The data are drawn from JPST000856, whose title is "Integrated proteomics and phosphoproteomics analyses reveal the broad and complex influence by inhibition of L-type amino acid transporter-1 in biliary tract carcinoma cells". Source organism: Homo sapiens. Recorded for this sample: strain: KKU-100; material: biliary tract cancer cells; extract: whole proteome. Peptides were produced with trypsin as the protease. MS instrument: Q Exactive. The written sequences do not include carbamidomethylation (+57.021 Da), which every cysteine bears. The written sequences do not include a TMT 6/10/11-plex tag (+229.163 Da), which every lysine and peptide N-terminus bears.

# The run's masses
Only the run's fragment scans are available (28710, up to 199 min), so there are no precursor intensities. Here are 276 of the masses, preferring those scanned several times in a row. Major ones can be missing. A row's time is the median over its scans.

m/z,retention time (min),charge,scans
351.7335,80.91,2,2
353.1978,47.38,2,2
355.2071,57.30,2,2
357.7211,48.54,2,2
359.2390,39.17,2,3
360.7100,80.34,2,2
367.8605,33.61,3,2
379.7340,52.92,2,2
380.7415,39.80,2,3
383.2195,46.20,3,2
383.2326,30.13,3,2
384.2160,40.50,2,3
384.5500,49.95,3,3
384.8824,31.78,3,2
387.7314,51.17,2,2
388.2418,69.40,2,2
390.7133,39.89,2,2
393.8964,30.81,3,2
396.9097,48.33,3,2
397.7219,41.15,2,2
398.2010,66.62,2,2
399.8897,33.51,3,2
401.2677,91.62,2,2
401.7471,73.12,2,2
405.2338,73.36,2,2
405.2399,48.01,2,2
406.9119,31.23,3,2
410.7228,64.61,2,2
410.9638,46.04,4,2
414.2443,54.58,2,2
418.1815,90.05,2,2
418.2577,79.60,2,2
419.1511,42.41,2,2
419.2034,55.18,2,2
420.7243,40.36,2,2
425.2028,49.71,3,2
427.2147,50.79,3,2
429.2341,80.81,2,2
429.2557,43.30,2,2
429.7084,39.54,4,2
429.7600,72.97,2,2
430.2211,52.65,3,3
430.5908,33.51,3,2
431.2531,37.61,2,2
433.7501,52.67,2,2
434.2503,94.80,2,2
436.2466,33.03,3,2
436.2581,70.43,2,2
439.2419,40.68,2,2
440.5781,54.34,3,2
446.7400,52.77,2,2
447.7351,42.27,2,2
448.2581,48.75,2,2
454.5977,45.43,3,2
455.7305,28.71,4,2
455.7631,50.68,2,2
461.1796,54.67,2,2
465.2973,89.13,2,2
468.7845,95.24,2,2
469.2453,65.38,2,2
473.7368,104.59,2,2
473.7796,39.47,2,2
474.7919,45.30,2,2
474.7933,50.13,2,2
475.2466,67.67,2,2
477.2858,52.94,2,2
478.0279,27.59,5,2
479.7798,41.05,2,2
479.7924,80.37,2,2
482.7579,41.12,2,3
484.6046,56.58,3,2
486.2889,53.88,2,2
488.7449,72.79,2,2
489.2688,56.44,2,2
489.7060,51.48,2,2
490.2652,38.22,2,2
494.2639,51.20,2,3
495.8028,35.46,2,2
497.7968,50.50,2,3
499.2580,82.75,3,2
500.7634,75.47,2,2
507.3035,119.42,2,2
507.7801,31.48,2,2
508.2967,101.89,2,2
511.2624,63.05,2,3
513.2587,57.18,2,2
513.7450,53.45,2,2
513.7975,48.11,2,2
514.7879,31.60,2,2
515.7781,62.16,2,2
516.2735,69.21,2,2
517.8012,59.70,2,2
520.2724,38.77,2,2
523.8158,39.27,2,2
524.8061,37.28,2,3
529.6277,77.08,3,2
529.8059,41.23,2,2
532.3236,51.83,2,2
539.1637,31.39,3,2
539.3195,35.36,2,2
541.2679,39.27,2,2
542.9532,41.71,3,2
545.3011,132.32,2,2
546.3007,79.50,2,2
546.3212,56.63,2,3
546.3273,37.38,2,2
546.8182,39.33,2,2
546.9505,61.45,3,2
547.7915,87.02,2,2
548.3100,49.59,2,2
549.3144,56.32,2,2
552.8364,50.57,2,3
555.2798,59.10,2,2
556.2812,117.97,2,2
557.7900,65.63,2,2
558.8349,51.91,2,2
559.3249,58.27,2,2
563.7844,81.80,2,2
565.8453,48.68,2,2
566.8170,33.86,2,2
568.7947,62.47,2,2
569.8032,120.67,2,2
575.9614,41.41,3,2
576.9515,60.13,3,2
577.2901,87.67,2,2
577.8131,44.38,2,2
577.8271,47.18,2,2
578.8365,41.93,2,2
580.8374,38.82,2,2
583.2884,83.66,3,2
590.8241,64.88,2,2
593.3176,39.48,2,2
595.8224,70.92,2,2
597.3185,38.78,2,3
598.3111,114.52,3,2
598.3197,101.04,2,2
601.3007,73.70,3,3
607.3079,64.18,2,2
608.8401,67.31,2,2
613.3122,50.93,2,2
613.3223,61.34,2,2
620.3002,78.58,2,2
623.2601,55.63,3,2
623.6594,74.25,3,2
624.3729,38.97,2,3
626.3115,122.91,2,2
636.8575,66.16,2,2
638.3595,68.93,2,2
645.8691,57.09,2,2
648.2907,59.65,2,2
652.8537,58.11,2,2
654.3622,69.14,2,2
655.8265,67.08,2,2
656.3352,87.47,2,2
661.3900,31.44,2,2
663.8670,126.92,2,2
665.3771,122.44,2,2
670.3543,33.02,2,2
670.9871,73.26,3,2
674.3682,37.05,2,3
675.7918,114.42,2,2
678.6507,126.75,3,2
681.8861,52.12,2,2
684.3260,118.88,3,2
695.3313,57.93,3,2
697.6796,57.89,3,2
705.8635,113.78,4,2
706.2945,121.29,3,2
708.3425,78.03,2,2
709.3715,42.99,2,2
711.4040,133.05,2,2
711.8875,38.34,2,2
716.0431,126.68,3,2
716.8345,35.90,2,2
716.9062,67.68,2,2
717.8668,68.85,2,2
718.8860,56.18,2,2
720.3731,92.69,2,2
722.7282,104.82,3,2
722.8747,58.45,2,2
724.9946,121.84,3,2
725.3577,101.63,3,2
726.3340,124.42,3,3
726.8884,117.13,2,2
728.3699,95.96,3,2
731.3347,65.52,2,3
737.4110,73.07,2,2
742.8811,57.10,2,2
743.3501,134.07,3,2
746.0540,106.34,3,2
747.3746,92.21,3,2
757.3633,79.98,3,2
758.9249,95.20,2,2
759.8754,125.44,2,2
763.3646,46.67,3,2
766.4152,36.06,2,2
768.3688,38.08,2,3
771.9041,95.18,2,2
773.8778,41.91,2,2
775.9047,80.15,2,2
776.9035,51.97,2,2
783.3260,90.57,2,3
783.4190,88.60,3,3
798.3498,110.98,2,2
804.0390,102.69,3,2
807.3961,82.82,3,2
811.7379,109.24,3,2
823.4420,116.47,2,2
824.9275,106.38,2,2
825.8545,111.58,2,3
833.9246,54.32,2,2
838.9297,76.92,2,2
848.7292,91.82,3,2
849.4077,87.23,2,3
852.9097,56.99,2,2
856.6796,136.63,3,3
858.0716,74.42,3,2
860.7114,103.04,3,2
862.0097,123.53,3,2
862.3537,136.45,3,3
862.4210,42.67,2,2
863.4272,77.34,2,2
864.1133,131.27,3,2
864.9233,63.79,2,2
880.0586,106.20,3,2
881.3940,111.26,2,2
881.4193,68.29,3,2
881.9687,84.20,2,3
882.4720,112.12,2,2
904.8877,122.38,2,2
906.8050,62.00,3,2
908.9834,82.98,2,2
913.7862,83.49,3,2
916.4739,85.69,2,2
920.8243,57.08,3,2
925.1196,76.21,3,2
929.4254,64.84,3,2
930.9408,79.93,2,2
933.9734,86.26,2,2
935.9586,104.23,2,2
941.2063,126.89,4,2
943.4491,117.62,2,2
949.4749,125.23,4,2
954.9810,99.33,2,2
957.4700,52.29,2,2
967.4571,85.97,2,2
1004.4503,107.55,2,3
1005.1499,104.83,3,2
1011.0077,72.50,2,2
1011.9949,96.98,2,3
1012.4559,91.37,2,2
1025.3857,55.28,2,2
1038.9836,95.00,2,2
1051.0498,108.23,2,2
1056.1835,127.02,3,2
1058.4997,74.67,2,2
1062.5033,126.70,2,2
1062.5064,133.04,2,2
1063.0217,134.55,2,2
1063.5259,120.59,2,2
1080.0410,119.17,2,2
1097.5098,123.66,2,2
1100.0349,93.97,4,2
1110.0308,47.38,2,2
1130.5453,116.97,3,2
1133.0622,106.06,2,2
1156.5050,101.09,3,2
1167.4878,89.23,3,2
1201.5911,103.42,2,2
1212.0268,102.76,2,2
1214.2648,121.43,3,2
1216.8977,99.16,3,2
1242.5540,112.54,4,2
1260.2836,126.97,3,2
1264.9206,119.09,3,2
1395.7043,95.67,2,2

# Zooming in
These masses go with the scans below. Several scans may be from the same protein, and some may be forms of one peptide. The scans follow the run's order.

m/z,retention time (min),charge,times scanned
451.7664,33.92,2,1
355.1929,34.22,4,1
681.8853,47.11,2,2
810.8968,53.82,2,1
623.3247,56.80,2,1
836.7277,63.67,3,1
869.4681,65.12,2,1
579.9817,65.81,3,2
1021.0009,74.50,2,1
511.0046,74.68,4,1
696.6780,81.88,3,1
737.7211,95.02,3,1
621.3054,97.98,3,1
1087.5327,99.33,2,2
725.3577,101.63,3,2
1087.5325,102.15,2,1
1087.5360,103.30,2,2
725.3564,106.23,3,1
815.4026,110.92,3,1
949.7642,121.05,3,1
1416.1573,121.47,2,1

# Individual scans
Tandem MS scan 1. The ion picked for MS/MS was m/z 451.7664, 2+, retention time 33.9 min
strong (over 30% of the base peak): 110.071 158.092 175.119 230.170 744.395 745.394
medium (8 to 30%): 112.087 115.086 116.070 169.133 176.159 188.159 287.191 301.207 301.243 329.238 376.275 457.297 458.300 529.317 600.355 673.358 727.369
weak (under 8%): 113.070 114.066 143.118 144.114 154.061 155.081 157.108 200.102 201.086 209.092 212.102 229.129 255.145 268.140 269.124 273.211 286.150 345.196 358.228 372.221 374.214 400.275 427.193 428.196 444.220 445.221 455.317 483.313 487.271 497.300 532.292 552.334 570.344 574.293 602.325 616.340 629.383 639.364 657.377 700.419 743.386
Likeliest peptide: GLQ[+0.9840]AGAR, probability 99%
Protein: Dipeptidyl peptidase 2 (DPP7, Q9UHL4)
Fragment assignments:
175.119  y1
374.214  y4
616.340  y6
287.191  b1
400.275  b2
529.317  b3
600.355  b4
657.377  b5
157.108  y1-18
158.092  y1-17
229.129  y2-17
286.150  y3-17
639.364  b5-18
629.383  a5
200.102  int AGA
112.087  imm(R-17)
230.170  cleaved tag

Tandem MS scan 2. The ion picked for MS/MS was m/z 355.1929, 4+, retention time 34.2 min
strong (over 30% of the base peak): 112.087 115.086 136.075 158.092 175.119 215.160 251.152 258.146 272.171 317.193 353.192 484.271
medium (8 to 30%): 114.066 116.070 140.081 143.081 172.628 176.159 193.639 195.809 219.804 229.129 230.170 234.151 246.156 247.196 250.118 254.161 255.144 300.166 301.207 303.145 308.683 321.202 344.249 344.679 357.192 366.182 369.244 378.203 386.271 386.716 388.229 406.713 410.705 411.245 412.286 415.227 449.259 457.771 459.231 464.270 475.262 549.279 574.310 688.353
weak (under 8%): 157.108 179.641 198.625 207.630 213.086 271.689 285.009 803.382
Likeliest peptide: RDPN[+0.9840]NYRPR, probability 99%
Protein: ATP-binding cassette sub-family E member 1 (ABCE1, P61221)
Fragment assignments:
175.119  y1
272.171  y2
353.192  y5^2
410.705  y6^2
459.231  y7^2
386.271  b1
193.639  b1^2
251.152  b2^2
357.192  b4^2
157.108  y1-18
158.092  y1-17
254.161  y2-18
255.144  y2-17
411.245  y3-17
574.310  y4-17
688.353  y5-17
344.679  y5-17^2
803.382  y6-17
484.271  b2-17
213.086  int DP
112.087  imm(R-17)
136.075  imm(Y)
230.170  cleaved tag

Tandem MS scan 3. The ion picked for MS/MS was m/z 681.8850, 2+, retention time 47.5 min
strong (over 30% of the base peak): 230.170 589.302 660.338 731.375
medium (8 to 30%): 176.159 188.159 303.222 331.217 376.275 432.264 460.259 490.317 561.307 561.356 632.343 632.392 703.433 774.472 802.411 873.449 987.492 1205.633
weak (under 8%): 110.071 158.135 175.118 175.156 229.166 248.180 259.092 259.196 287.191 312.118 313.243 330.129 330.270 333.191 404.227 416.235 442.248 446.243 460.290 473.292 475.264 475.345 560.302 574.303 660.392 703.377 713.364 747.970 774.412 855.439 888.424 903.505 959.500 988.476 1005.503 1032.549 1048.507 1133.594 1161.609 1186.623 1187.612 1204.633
Likeliest peptide: TEEAAAANK, probability 99%
Protein: Chromosome-associated kinesin KIF4A (KIF4A, O95239) (or a close relative)
Fragment assignments:
376.275  y1
490.317  y2
561.356  y3
632.392  y4
703.433  y5
774.472  y6
903.505  y7
1032.549  y8
331.217  b1
460.259  b2
589.302  b3
660.338  b4
731.375  b5
802.411  b6
873.449  b7
987.492  b8
473.292  y2-17
442.248  b2-18
713.364  b5-18
855.439  b7-18
303.222  a1
432.264  a2
561.307  a3
632.343  a4
703.377  a5
774.412  a6
959.500  a8
259.092  int EE
312.118  int EEA-18
330.129  int EEA
230.170  cleaved tag

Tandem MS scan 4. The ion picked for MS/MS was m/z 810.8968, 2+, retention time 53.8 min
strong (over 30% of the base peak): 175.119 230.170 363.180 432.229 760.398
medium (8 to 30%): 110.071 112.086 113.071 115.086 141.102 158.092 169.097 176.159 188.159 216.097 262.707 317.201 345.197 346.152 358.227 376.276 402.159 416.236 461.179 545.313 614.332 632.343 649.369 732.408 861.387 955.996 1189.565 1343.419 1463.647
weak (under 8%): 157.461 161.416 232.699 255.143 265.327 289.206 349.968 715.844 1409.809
Likeliest peptide: SDISQPASQDGMR, probability 99%
Protein: Formin-binding protein 4 (FNBP4, Q8N3X1)
Fragment assignments:
175.119  y1
363.180  y3
861.387  y8
1189.565  y11
317.201  b1
432.229  b2
545.313  b3
632.343  b4
760.398  b5
158.092  y1-17
346.152  y3-17
461.179  y4-17
614.332  b4-18
289.206  a1
732.408  a5
141.102  int PA-28
169.097  int PA
216.097  int SQ
402.159  int ASQD
112.086  imm(R-17)
230.170  cleaved tag

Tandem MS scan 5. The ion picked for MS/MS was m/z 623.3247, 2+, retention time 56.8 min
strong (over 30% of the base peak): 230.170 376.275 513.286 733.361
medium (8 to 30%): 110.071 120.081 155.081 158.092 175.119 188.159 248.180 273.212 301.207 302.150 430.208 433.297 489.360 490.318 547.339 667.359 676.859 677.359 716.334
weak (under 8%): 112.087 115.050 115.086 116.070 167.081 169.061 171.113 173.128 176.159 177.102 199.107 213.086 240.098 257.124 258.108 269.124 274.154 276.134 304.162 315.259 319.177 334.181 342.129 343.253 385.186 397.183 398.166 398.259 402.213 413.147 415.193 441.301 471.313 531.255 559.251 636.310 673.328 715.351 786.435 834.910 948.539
Likeliest peptide: APDPGFQER, probability 99%
Protein: Dipeptidyl peptidase 2 (DPP7, Q9UHL4)
Fragment assignments:
175.119  y1
304.162  y2
636.310  y5
733.361  y6
301.207  b1
398.259  b2
513.286  b3
667.359  b5
158.092  y1-17
415.193  y3-17
715.351  y6-18
716.334  y6-17
273.212  a1
155.081  int PG
213.086  int PD
240.098  int QE-18
258.108  int QE
276.134  int FQ
302.150  int PGF
430.208  int PGFQ
559.251  int PGFQE
112.087  imm(R-17)
120.081  imm(F)
230.170  cleaved tag

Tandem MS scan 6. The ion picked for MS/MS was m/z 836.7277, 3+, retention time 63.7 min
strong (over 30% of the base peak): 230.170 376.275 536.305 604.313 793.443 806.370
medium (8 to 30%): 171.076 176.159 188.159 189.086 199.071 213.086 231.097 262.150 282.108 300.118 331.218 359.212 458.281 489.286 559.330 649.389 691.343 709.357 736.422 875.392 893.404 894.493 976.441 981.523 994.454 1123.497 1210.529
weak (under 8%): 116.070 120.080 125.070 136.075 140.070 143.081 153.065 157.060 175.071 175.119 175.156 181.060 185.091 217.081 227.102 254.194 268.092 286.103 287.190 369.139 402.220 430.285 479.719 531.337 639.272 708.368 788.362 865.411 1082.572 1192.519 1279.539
Likeliest peptide: TGTDSN[+0.9840]STESSETSTGSLCK, probability 99%
Protein: Formin-binding protein 4 (FNBP4, Q8N3X1)
Fragment assignments:
376.275  y1
536.305  y2
649.389  y3
736.422  y4
793.443  y5
894.493  y6
981.523  y7
1082.572  y8
331.218  b1
489.286  b3
604.313  b4
691.343  b5
806.370  b6
893.404  b7
994.454  b8
1123.497  b9
1210.529  b10
788.362  b6-18
875.392  b7-18
976.441  b8-18
1192.519  b10-18
1279.539  b11-18
865.411  a7
157.060  int SS-18
171.076  int ST-18
175.071  int SS
189.086  int ST
199.071  int TD-18
213.086  int TE-18
217.081  int TD
231.097  int TE
230.170  cleaved tag

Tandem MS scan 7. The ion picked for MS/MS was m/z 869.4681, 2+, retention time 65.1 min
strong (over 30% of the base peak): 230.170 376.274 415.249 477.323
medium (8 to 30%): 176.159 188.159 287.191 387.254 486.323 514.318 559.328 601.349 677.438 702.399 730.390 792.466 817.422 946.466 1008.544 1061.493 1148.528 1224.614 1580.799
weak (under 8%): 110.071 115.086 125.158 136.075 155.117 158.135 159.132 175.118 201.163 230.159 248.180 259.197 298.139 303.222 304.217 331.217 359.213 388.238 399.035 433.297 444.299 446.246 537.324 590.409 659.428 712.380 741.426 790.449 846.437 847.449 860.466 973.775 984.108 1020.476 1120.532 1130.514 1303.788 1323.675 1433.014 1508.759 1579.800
Likeliest peptide: GQVSESEDSITK, probability 99%
Protein: Chromosome-associated kinesin KIF4A (KIF4A, O95239)
Fragment assignments:
376.274  y1
477.323  y2
590.409  y3
677.438  y4
792.466  y5
1008.544  y7
1224.614  y9
1323.675  y10
287.191  b1
415.249  b2
514.318  b3
601.349  b4
730.390  b5
817.422  b6
946.466  b7
1061.493  b8
1148.528  b9
659.428  y4-18
712.380  b5-18
1130.514  b9-18
259.197  a1
387.254  a2
486.323  a3
702.399  a5
1120.532  a9
860.466  p-18^2
230.170  cleaved tag

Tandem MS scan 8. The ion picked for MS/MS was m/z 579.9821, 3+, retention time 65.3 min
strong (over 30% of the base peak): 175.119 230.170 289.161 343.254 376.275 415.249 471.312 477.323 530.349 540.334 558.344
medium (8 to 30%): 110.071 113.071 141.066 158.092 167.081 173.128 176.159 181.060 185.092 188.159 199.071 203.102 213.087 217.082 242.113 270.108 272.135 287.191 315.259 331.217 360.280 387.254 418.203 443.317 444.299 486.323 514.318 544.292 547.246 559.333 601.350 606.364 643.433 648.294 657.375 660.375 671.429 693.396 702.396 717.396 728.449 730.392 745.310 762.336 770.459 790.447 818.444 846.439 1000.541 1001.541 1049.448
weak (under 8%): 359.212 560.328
The same neutral mass as scan 7, in a different charge state and at about the same time. Recurring here: that scan's b1, b2, b3, b4, b5, y1 and y2.
Likeliest peptide: GQVSESEDSITK, probability 90%
Protein: Chromosome-associated kinesin KIF4A (KIF4A, O95239)
Fragment assignments:
376.275  y1
477.323  y2
287.191  b1
415.249  b2
514.318  b3
601.350  b4
730.392  b5
387.254  a2
486.323  a3
702.396  a5
230.170  cleaved tag

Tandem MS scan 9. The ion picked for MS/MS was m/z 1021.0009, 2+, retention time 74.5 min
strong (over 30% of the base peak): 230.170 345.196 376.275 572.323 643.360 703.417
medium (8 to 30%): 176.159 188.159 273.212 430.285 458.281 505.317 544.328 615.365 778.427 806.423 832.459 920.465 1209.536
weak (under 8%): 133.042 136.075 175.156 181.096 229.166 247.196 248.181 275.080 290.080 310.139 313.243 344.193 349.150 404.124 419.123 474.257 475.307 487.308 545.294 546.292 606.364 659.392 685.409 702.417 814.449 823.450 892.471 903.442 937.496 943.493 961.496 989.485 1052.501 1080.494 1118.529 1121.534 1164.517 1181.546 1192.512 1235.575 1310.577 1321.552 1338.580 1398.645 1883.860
Likeliest peptide: DINAYNCEEPTEK, probability 99%
Protein: Peroxiredoxin-6 (PRDX6, P30041)
Fragment assignments:
376.275  y1
505.317  y2
606.364  y3
703.417  y4
832.459  y5
961.496  y6
1121.534  y7
1235.575  y8
1398.645  y9
345.196  b1
458.281  b2
572.323  b3
643.360  b4
806.423  b5
920.465  b6
1080.494  b7
1209.536  b8
1338.580  b9
487.308  y2-18
685.409  y4-18
814.449  y5-18
943.493  y6-18
903.442  b6-17
1192.512  b8-17
1321.552  b9-17
430.285  a2
544.328  a3
615.365  a4
778.427  a5
892.471  a6
1052.501  a7
1181.546  a8
1310.577  a9
275.080  int NC
290.080  int CE
349.150  int NAY
404.124  int NCE
419.123  int CEE
133.042  imm(C(cam))
136.075  imm(Y)
230.170  cleaved tag

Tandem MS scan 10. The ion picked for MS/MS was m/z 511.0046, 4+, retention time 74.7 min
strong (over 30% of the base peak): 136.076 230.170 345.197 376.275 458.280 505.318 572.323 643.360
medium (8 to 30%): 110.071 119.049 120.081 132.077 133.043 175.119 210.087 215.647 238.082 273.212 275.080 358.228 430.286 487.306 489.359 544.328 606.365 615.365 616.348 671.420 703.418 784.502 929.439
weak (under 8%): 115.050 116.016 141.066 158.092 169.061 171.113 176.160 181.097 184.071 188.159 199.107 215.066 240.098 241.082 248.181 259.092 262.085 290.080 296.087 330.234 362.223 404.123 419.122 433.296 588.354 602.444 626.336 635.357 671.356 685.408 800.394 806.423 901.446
Same neutral mass as scan 9, in a different charge state and at about the same time. The peaks in common include that scan's b2, b3, b4, b5, y1, y2, y3 and y4.
Likeliest peptide: DINAYNCEEPTEK, probability 99%
Protein: Peroxiredoxin-6 (PRDX6, P30041)
Fragment assignments:
376.275  y1
505.318  y2
606.365  y3
703.418  y4
345.197  b1
458.280  b2
572.323  b3
643.360  b4
806.423  b5
487.306  y2-18
588.354  y3-18
685.408  y4-18
626.336  b4-17
430.286  a2
544.328  a3
615.365  a4
171.113  int PT-28
181.097  int PT-18
199.107  int PT
241.082  int EE-18
259.092  int EE
262.085  int CE-28
275.080  int NC
290.080  int CE
404.123  int NCE
419.122  int CEE
133.043  imm(C(cam))
136.076  imm(Y)
230.170  cleaved tag

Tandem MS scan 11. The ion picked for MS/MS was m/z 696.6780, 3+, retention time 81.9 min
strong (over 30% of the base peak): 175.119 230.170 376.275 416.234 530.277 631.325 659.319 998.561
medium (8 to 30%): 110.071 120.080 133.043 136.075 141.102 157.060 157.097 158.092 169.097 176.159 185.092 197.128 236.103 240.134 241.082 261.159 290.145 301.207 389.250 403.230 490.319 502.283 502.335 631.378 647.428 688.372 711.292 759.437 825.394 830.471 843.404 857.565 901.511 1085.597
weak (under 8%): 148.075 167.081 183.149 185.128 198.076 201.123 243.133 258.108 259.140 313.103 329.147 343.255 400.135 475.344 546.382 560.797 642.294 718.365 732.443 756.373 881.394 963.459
Likeliest peptide: ADNEPSCSPAAQELLTR, probability 99%
Protein: Protein TANC1 (TANC1, Q9C0D5)
Fragment assignments:
175.119  y1
389.250  y3
502.335  y4
631.378  y5
759.437  y6
830.471  y7
901.511  y8
998.561  y9
1085.597  y10
301.207  b1
416.234  b2
530.277  b3
659.319  b4
756.373  b5
843.404  b6
158.092  y1-17
259.140  y2-17
642.294  b4-17
825.394  b6-18
502.283  a3
631.325  a4
141.102  int PA-28
157.097  int PS-28
167.081  int PS-18
169.097  int PA
185.092  int PS
240.134  int PAA
243.133  int EL
258.108  int QE
329.147  int AQE
133.043  imm(C(cam))
230.170  cleaved tag

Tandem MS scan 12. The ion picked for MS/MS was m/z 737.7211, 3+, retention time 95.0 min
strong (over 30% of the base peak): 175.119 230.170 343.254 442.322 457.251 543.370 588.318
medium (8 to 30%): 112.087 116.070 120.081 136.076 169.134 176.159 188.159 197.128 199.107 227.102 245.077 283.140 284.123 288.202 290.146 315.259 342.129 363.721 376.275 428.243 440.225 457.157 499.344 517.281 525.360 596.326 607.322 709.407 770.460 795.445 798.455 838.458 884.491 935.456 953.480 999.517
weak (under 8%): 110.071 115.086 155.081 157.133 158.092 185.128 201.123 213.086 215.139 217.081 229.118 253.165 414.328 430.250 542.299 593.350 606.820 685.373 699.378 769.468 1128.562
Likeliest peptide: LVTPEDDELDELRPGQR, probability 99%
Protein: Protein VAC14 homolog (VAC14, Q08AM6)
Fragment assignments:
175.119  y1
457.251  y4
363.721  y6^2
428.243  y7^2
542.299  y9^2
606.820  y10^2
343.254  b1
442.322  b2
543.370  b3
769.468  b5
884.491  b6
999.517  b7
1128.562  b8
158.092  y1-17
440.225  y4-17
596.326  y5-17
709.407  y6-17
838.458  y7-17
953.480  y8-17
525.360  b3-18
315.259  a1
414.328  a2
155.081  int PG
199.107  int TP
201.123  int VT
217.081  int ED-28
227.102  int PE
229.118  int LD
245.077  int ED
283.140  int PGQ
342.129  int PED
457.157  int PEDD
112.087  imm(R-17)
230.170  cleaved tag

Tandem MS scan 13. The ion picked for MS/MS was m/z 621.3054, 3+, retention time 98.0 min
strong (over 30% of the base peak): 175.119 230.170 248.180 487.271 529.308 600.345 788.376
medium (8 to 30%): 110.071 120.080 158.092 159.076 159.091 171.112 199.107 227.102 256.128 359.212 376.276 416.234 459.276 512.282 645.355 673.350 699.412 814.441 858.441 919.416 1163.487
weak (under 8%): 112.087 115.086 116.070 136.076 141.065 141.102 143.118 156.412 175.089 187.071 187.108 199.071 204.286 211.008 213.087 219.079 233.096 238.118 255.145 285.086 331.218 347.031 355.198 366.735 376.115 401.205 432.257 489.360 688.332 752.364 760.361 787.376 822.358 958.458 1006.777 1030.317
Likeliest peptide: EGAWDMEDVAPTGVR, probability 99%
Protein: PHD and RING finger domain-containing protein 1 (PHRF1, Q9P1Y6)
Fragment assignments:
175.119  y1
432.257  y4
529.308  y5
600.345  y6
699.412  y7
814.441  y8
359.212  b1
416.234  b2
487.271  b3
673.350  b4
788.376  b5
919.416  b6
1163.487  b8
158.092  y1-17
512.282  y5-17
331.218  a1
459.276  a3
645.355  a4
141.065  int TG-18
143.118  int VA-28
159.076  int TG
171.112  int VA
199.107  int PT
238.118  int PTG-18
256.128  int PTG
355.198  int PTGV
376.115  int DME
112.087  imm(R-17)
159.091  imm(W)
230.170  cleaved tag

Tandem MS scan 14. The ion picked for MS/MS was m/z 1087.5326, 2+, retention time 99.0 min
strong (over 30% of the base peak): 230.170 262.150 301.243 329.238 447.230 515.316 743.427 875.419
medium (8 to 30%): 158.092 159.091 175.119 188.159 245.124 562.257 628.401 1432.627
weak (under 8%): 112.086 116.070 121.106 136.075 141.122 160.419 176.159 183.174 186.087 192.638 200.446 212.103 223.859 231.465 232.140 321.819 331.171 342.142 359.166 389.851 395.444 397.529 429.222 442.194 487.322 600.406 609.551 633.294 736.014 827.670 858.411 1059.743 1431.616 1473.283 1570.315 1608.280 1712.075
Likeliest peptide: VWLDPNETN[+0.9840]EIAN[+0.9840]ANSR, probability 80%; or VWLDPNETN[+0.9840]EIANAN[+0.9840]SR, probability 10%; or VWLDPN[+0.9840]ETNEIAN[+0.9840]ANSR, probability 5%
Protein: Large ribosomal subunit protein eL19 (RPL19, P84098)
Fragment assignments for the leading candidate:
175.119  y1
262.150  y2
447.230  y4
562.257  y5
633.294  y6
875.419  y8
329.238  b1
515.316  b2
628.401  b3
743.427  b4
158.092  y1-17
245.124  y2-17
359.166  y3-17
429.222  y4-18
301.243  a1
487.322  a2
600.406  a3
186.087  int AN
212.103  int PN
442.194  int PNET
112.086  imm(R-17)
159.091  imm(W)
230.170  cleaved tag

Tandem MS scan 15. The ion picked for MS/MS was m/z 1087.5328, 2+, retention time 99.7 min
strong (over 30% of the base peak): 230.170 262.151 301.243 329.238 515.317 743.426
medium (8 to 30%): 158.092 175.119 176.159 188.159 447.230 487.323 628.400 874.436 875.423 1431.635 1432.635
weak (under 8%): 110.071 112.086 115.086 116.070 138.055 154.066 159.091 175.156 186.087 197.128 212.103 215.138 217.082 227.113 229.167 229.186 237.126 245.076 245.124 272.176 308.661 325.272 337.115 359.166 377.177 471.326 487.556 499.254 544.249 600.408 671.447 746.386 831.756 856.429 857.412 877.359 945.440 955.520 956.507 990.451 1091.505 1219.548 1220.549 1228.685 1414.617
Likeliest peptide: VWLDPNETN[+0.9840]EIANAN[+0.9840]SR, probability 75%; or VWLDPNETN[+0.9840]EIAN[+0.9840]ANSR, probability 20%
Protein: Large ribosomal subunit protein eL19 (RPL19, P84098)
Fragment assignments for the leading candidate:
175.119  y1
262.151  y2
377.177  y3
746.386  y7
875.423  y8
990.451  y9
1091.505  y10
1220.549  y11
1431.635  y13
329.238  b1
515.317  b2
628.400  b3
743.426  b4
158.092  y1-17
245.124  y2-17
359.166  y3-18
544.249  y5-18
857.412  y8-18
1414.617  y13-17
301.243  a1
487.323  a2
600.408  a3
186.087  int AN
212.103  int PN
217.082  int TN[+0.9840]
245.076  int N[+0.9840]E
112.086  imm(R-17)
159.091  imm(W)
230.170  cleaved tag
1432.635  y13+i

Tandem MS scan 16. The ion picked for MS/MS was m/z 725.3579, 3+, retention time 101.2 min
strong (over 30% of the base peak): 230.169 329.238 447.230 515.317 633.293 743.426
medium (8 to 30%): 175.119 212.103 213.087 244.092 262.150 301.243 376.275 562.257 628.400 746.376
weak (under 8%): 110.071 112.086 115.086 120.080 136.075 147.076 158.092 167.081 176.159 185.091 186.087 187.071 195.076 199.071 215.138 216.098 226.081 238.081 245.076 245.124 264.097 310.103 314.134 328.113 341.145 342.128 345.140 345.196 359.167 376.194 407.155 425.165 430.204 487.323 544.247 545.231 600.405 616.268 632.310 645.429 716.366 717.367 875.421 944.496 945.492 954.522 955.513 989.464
Likeliest peptide: VWLDPN[+0.9840]ETNEIAN[+0.9840]ANSR, probability 80%; or VWLDPNETNEIAN[+0.9840]ANSR as its M+1 isotope, probability 5%
Protein: Large ribosomal subunit protein eL19 (RPL19, P84098)
Fragment assignments for the leading candidate:
175.119  y1
262.150  y2
376.194  y3
447.230  y4
562.257  y5
633.293  y6
746.376  y7
875.421  y8
989.464  y9
329.238  b1
515.317  b2
628.400  b3
743.426  b4
955.513  b6
158.092  y1-17
245.124  y2-17
359.167  y3-17
430.204  y4-17
544.247  y5-18
545.231  y5-17
616.268  y6-17
301.243  a1
487.323  a2
600.405  a3
185.091  int DP-28
186.087  int AN
187.071  int AN[+0.9840]
213.087  int DP
216.098  int TN
226.081  int NE-18
244.092  int NE
245.076  int N[+0.9840]E
328.113  int DPN[+0.9840]
342.128  int PN[+0.9840]E
345.140  int ETN
112.086  imm(R-17)
230.169  cleaved tag

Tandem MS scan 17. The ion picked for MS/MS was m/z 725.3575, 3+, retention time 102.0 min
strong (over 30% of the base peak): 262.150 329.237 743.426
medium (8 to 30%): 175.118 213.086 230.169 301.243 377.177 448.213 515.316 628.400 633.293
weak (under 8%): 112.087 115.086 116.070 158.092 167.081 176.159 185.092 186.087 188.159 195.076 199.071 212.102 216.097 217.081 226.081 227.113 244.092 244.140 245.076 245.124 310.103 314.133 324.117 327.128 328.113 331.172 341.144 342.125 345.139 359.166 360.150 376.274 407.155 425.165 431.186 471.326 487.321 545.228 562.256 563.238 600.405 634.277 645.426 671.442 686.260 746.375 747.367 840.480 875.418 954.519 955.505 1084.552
Likeliest peptide: VWLDPN[+0.9840]ETNEIANAN[+0.9840]SR, probability 95%
Protein: Large ribosomal subunit protein eL19 (RPL19, P84098)
Fragment assignments:
175.118  y1
262.150  y2
377.177  y3
448.213  y4
562.256  y5
633.293  y6
746.375  y7
875.418  y8
329.237  b1
515.316  b2
628.400  b3
743.426  b4
840.480  b5
955.505  b6
1084.552  b7
158.092  y1-17
244.140  y2-18
245.124  y2-17
359.166  y3-18
360.150  y3-17
431.186  y4-17
216.097  y4-17^2
545.228  y5-17
301.243  a1
487.321  a2
600.405  a3
185.092  int DP-28
186.087  int AN
213.086  int DP
217.081  int N[+0.9840]E-28
226.081  int NE-18
244.092  int NE
245.076  int N[+0.9840]E
327.128  int ETN-18
328.113  int DPN[+0.9840]
345.139  int ETN
686.260  int PN[+0.9840]ETNE
112.087  imm(R-17)
230.169  cleaved tag

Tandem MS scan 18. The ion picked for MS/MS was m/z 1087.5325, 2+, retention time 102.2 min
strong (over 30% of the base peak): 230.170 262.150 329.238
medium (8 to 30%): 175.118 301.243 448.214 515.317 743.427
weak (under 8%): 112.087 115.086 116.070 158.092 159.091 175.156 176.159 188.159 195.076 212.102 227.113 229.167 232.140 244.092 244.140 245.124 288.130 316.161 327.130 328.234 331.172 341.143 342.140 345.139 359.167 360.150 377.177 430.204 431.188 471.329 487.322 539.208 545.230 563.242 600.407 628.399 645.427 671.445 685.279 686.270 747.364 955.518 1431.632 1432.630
Same neutral mass as scan 17, at another charge and at about the same time. A modification may sit on another residue here, which would move the fragments between the two sites. The peaks in common include that scan's b1, b2, b3, b4, y1, y2, y3 and y4.
Likeliest peptide: VWLDPNETNEIAN[+0.9840]AN[+0.9840]SR, probability 98%
Protein: Large ribosomal subunit protein eL19 (RPL19, P84098)
Fragment assignments:
175.118  y1
262.150  y2
377.177  y3
448.214  y4
563.242  y5
747.364  y7
1431.632  y13
329.238  b1
515.317  b2
628.399  b3
743.427  b4
158.092  y1-17
244.140  y2-18
245.124  y2-17
359.167  y3-18
360.150  y3-17
430.204  y4-18
431.188  y4-17
545.230  y5-18
301.243  a1
487.322  a2
600.407  a3
212.102  int PN
244.092  int NE
327.130  int DPN
341.143  int PNE
345.139  int NET
685.279  int PNETNE
112.087  imm(R-17)
159.091  imm(W)
230.170  cleaved tag
1432.630  y13+i

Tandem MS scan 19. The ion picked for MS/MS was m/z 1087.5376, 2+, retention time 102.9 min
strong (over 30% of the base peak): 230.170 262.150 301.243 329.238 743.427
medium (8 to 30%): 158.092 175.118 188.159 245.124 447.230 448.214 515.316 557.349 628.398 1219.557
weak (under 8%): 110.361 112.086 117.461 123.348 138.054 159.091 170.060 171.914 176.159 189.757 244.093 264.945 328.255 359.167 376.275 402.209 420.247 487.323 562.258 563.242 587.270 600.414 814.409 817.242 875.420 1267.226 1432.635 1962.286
Likeliest peptide: VWLDPNETNEIAN[+0.9840]ANSR as its M+1 isotope, probability 55%; or VWLDPN[+0.9840]ETNEIANAN[+0.9840]SR, probability 25%; or VWLDPN[+0.9840]ETNEIAN[+0.9840]ANSR, probability 5%
Protein: Large ribosomal subunit protein eL19 (RPL19, P84098)
Fragment assignments for the leading candidate:
175.118  y1
262.150  y2
447.230  y4
562.258  y5
875.420  y8
1219.557  y11
329.238  b1
515.316  b2
628.398  b3
743.427  b4
158.092  y1-17
245.124  y2-17
359.167  y3-17
301.243  a1
487.323  a2
244.093  int NE
112.086  imm(R-17)
159.091  imm(W)
230.170  cleaved tag

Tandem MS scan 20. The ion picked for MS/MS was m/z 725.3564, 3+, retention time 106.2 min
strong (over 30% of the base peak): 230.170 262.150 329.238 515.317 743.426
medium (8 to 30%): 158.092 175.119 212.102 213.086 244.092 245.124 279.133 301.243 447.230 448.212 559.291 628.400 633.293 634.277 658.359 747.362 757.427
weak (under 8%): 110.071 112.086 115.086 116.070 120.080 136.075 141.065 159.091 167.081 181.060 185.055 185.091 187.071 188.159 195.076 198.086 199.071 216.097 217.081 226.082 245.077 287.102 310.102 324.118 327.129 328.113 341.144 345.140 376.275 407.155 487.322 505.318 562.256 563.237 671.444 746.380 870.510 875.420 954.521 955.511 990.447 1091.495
The same neutral mass as scan 18, at another charge, but 4 min later. A modification may sit on another residue here, which would move the fragments between the two sites. Recurring here: that scan's b1, b2, b3, b4, y1, y2 and y4.
Likeliest peptide: VWLDPNETN[+0.9840]EIANAN[+0.9840]SR, probability 60%; or VWLDPNETNEIAN[+0.9840]AN[+0.9840]SR, probability 30%; or VWLDPNETN[+0.9840]EIAN[+0.9840]ANSR, probability 10%
Protein: Large ribosomal subunit protein eL19 (RPL19, P84098)
Fragment assignments for the leading candidate:
175.119  y1
262.150  y2
448.212  y4
562.256  y5
633.293  y6
746.380  y7
875.420  y8
990.447  y9
1091.495  y10
329.238  b1
515.317  b2
628.400  b3
743.426  b4
954.521  b6
158.092  y1-17
245.124  y2-17
216.097  y4-17^2
301.243  a1
487.322  a2
185.091  int DP-28
187.071  int AN[+0.9840]
199.071  int TN[+0.9840]-18
212.102  int PN
213.086  int DP
217.081  int TN[+0.9840]
226.082  int NE-18
244.092  int NE
245.077  int N[+0.9840]E
327.129  int DPN
341.144  int PNE
345.140  int NET
112.086  imm(R-17)
159.091  imm(W)
230.170  cleaved tag

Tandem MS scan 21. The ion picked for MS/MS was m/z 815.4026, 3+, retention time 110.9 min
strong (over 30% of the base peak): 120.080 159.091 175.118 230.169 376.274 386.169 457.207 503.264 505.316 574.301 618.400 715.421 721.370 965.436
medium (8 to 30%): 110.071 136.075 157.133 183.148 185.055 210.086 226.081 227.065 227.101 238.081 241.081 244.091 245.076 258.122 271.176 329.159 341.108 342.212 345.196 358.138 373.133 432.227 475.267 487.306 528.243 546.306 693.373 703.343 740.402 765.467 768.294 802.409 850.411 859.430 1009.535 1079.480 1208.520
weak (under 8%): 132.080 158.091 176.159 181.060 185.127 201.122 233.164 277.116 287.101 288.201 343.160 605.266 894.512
Likeliest peptide: DSAAFEDNEVQDEFLEK, probability 99%
Protein: Tyrosine-protein kinase BAZ1B (BAZ1B, Q9UIG0)
Fragment assignments:
376.274  y1
505.316  y2
618.400  y3
765.467  y4
894.512  y5
1009.535  y6
345.196  b1
432.227  b2
503.264  b3
574.301  b4
721.370  b5
850.411  b6
965.436  b7
1079.480  b8
1208.520  b9
487.306  y2-18
475.267  a3
546.306  a4
693.373  a5
226.081  int NE-18
227.065  int ED-18
244.091  int NE
245.076  int ED
277.116  int FE
343.160  int NEV
373.133  int QDE
120.080  imm(F)
230.169  cleaved tag

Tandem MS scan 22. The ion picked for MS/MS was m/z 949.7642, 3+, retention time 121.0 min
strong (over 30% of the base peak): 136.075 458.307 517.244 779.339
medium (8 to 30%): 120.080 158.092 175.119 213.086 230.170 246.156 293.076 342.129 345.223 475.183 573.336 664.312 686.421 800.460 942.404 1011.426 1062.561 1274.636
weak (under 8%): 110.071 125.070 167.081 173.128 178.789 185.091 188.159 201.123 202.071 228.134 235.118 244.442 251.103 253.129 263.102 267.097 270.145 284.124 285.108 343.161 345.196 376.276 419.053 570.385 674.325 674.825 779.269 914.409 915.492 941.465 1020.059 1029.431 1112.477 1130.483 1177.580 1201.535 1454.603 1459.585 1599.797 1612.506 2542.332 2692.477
Likeliest peptide: DGDFDYSTVDDNPDFDNLDIVAR, probability 99%
Protein: Coiled-coil domain-containing protein 97 (CCDC97, Q96F63)
Fragment assignments:
175.119  y1
246.156  y2
345.223  y3
458.307  y4
573.336  y5
686.421  y6
800.460  y7
915.492  y8
1062.561  y9
1177.580  y10
1274.636  y11
345.196  b1
517.244  b3
664.312  b4
779.339  b5
942.404  b6
1029.431  b7
1130.483  b8
158.092  y1-17
1011.426  b7-18
1112.477  b8-18
914.409  a6
173.128  int TV-28
185.091  int PD-28
201.123  int TV
213.086  int PD
228.134  int NL
251.103  int YS
263.102  int DF
343.161  int DNL
475.183  int PDFD
120.080  imm(F)
136.075  imm(Y)
230.170  cleaved tag

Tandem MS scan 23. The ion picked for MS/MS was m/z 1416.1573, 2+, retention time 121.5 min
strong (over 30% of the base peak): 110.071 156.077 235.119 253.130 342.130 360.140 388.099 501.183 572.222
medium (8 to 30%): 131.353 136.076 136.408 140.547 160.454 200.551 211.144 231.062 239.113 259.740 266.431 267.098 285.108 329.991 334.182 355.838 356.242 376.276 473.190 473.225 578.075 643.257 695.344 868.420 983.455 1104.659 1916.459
Likeliest peptide: no peptide assigned

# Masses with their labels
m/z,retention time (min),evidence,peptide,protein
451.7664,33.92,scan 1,GLQ[+0.9840]AGAR,DPP7
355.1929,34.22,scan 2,RDPN[+0.9840]NYRPR,ABCE1
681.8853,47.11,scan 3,TEEAAAANK,KIF4A (or a close relative)
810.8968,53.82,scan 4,SDISQPASQDGMR,FNBP4
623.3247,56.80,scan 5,APDPGFQER,DPP7
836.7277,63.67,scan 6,TGTDSN[+0.9840]STESSETSTGSLCK,FNBP4
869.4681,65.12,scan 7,GQVSESEDSITK,KIF4A
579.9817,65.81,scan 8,GQVSESEDSITK,KIF4A
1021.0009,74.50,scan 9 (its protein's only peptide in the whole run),DINAYNCEEPTEK,PRDX6 (rests on one peptide)
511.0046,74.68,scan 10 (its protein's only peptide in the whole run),DINAYNCEEPTEK,PRDX6 (rests on one peptide)
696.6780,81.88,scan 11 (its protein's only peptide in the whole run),ADNEPSCSPAAQELLTR,TANC1 (rests on one peptide)
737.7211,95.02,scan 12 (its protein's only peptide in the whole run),LVTPEDDELDELRPGQR,VAC14 (rests on one peptide)
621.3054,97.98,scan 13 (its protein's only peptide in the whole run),EGAWDMEDVAPTGVR,PHRF1 (rests on one peptide)
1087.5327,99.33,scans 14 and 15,VWLDPNETN[+0.9840]EIAN[+0.9840]ANSR (site uncertain),RPL19
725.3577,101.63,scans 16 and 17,VWLDPN[+0.9840]ETNEIANAN[+0.9840]SR,RPL19
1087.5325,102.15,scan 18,VWLDPNETNEIAN[+0.9840]AN[+0.9840]SR,RPL19
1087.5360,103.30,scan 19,VWLDPNETNEIAN[+0.9840]ANSR as its M+1 isotope (modification uncertain),RPL19
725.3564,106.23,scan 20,VWLDPNETN[+0.9840]EIANAN[+0.9840]SR (site uncertain),RPL19
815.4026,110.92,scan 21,DSAAFEDNEVQDEFLEK,BAZ1B
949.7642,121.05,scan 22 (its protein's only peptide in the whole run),DGDFDYSTVDDNPDFDNLDIVAR,CCDC97 (rests on one peptide)
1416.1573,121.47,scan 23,not assigned,-

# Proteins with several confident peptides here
- Scans 1 and 5: 2 peptides of Dipeptidyl peptidase 2 (DPP7, Q9UHL4). These scans cover residues 18-24 and 26-34 of its 492 residues.
- Scans 3, 7 and 8: 2 peptides of Chromosome-associated kinesin KIF4A (KIF4A, O95239). These scans cover residues 704-712 and 807-818 of its 1232 residues. 1 of the peptides could also come from a close relative.
- Scans 4 and 6: 2 peptides of Formin-binding protein 4 (FNBP4, Q8N3X1). These scans cover residues 435-447 and 655-674 of its 1017 residues.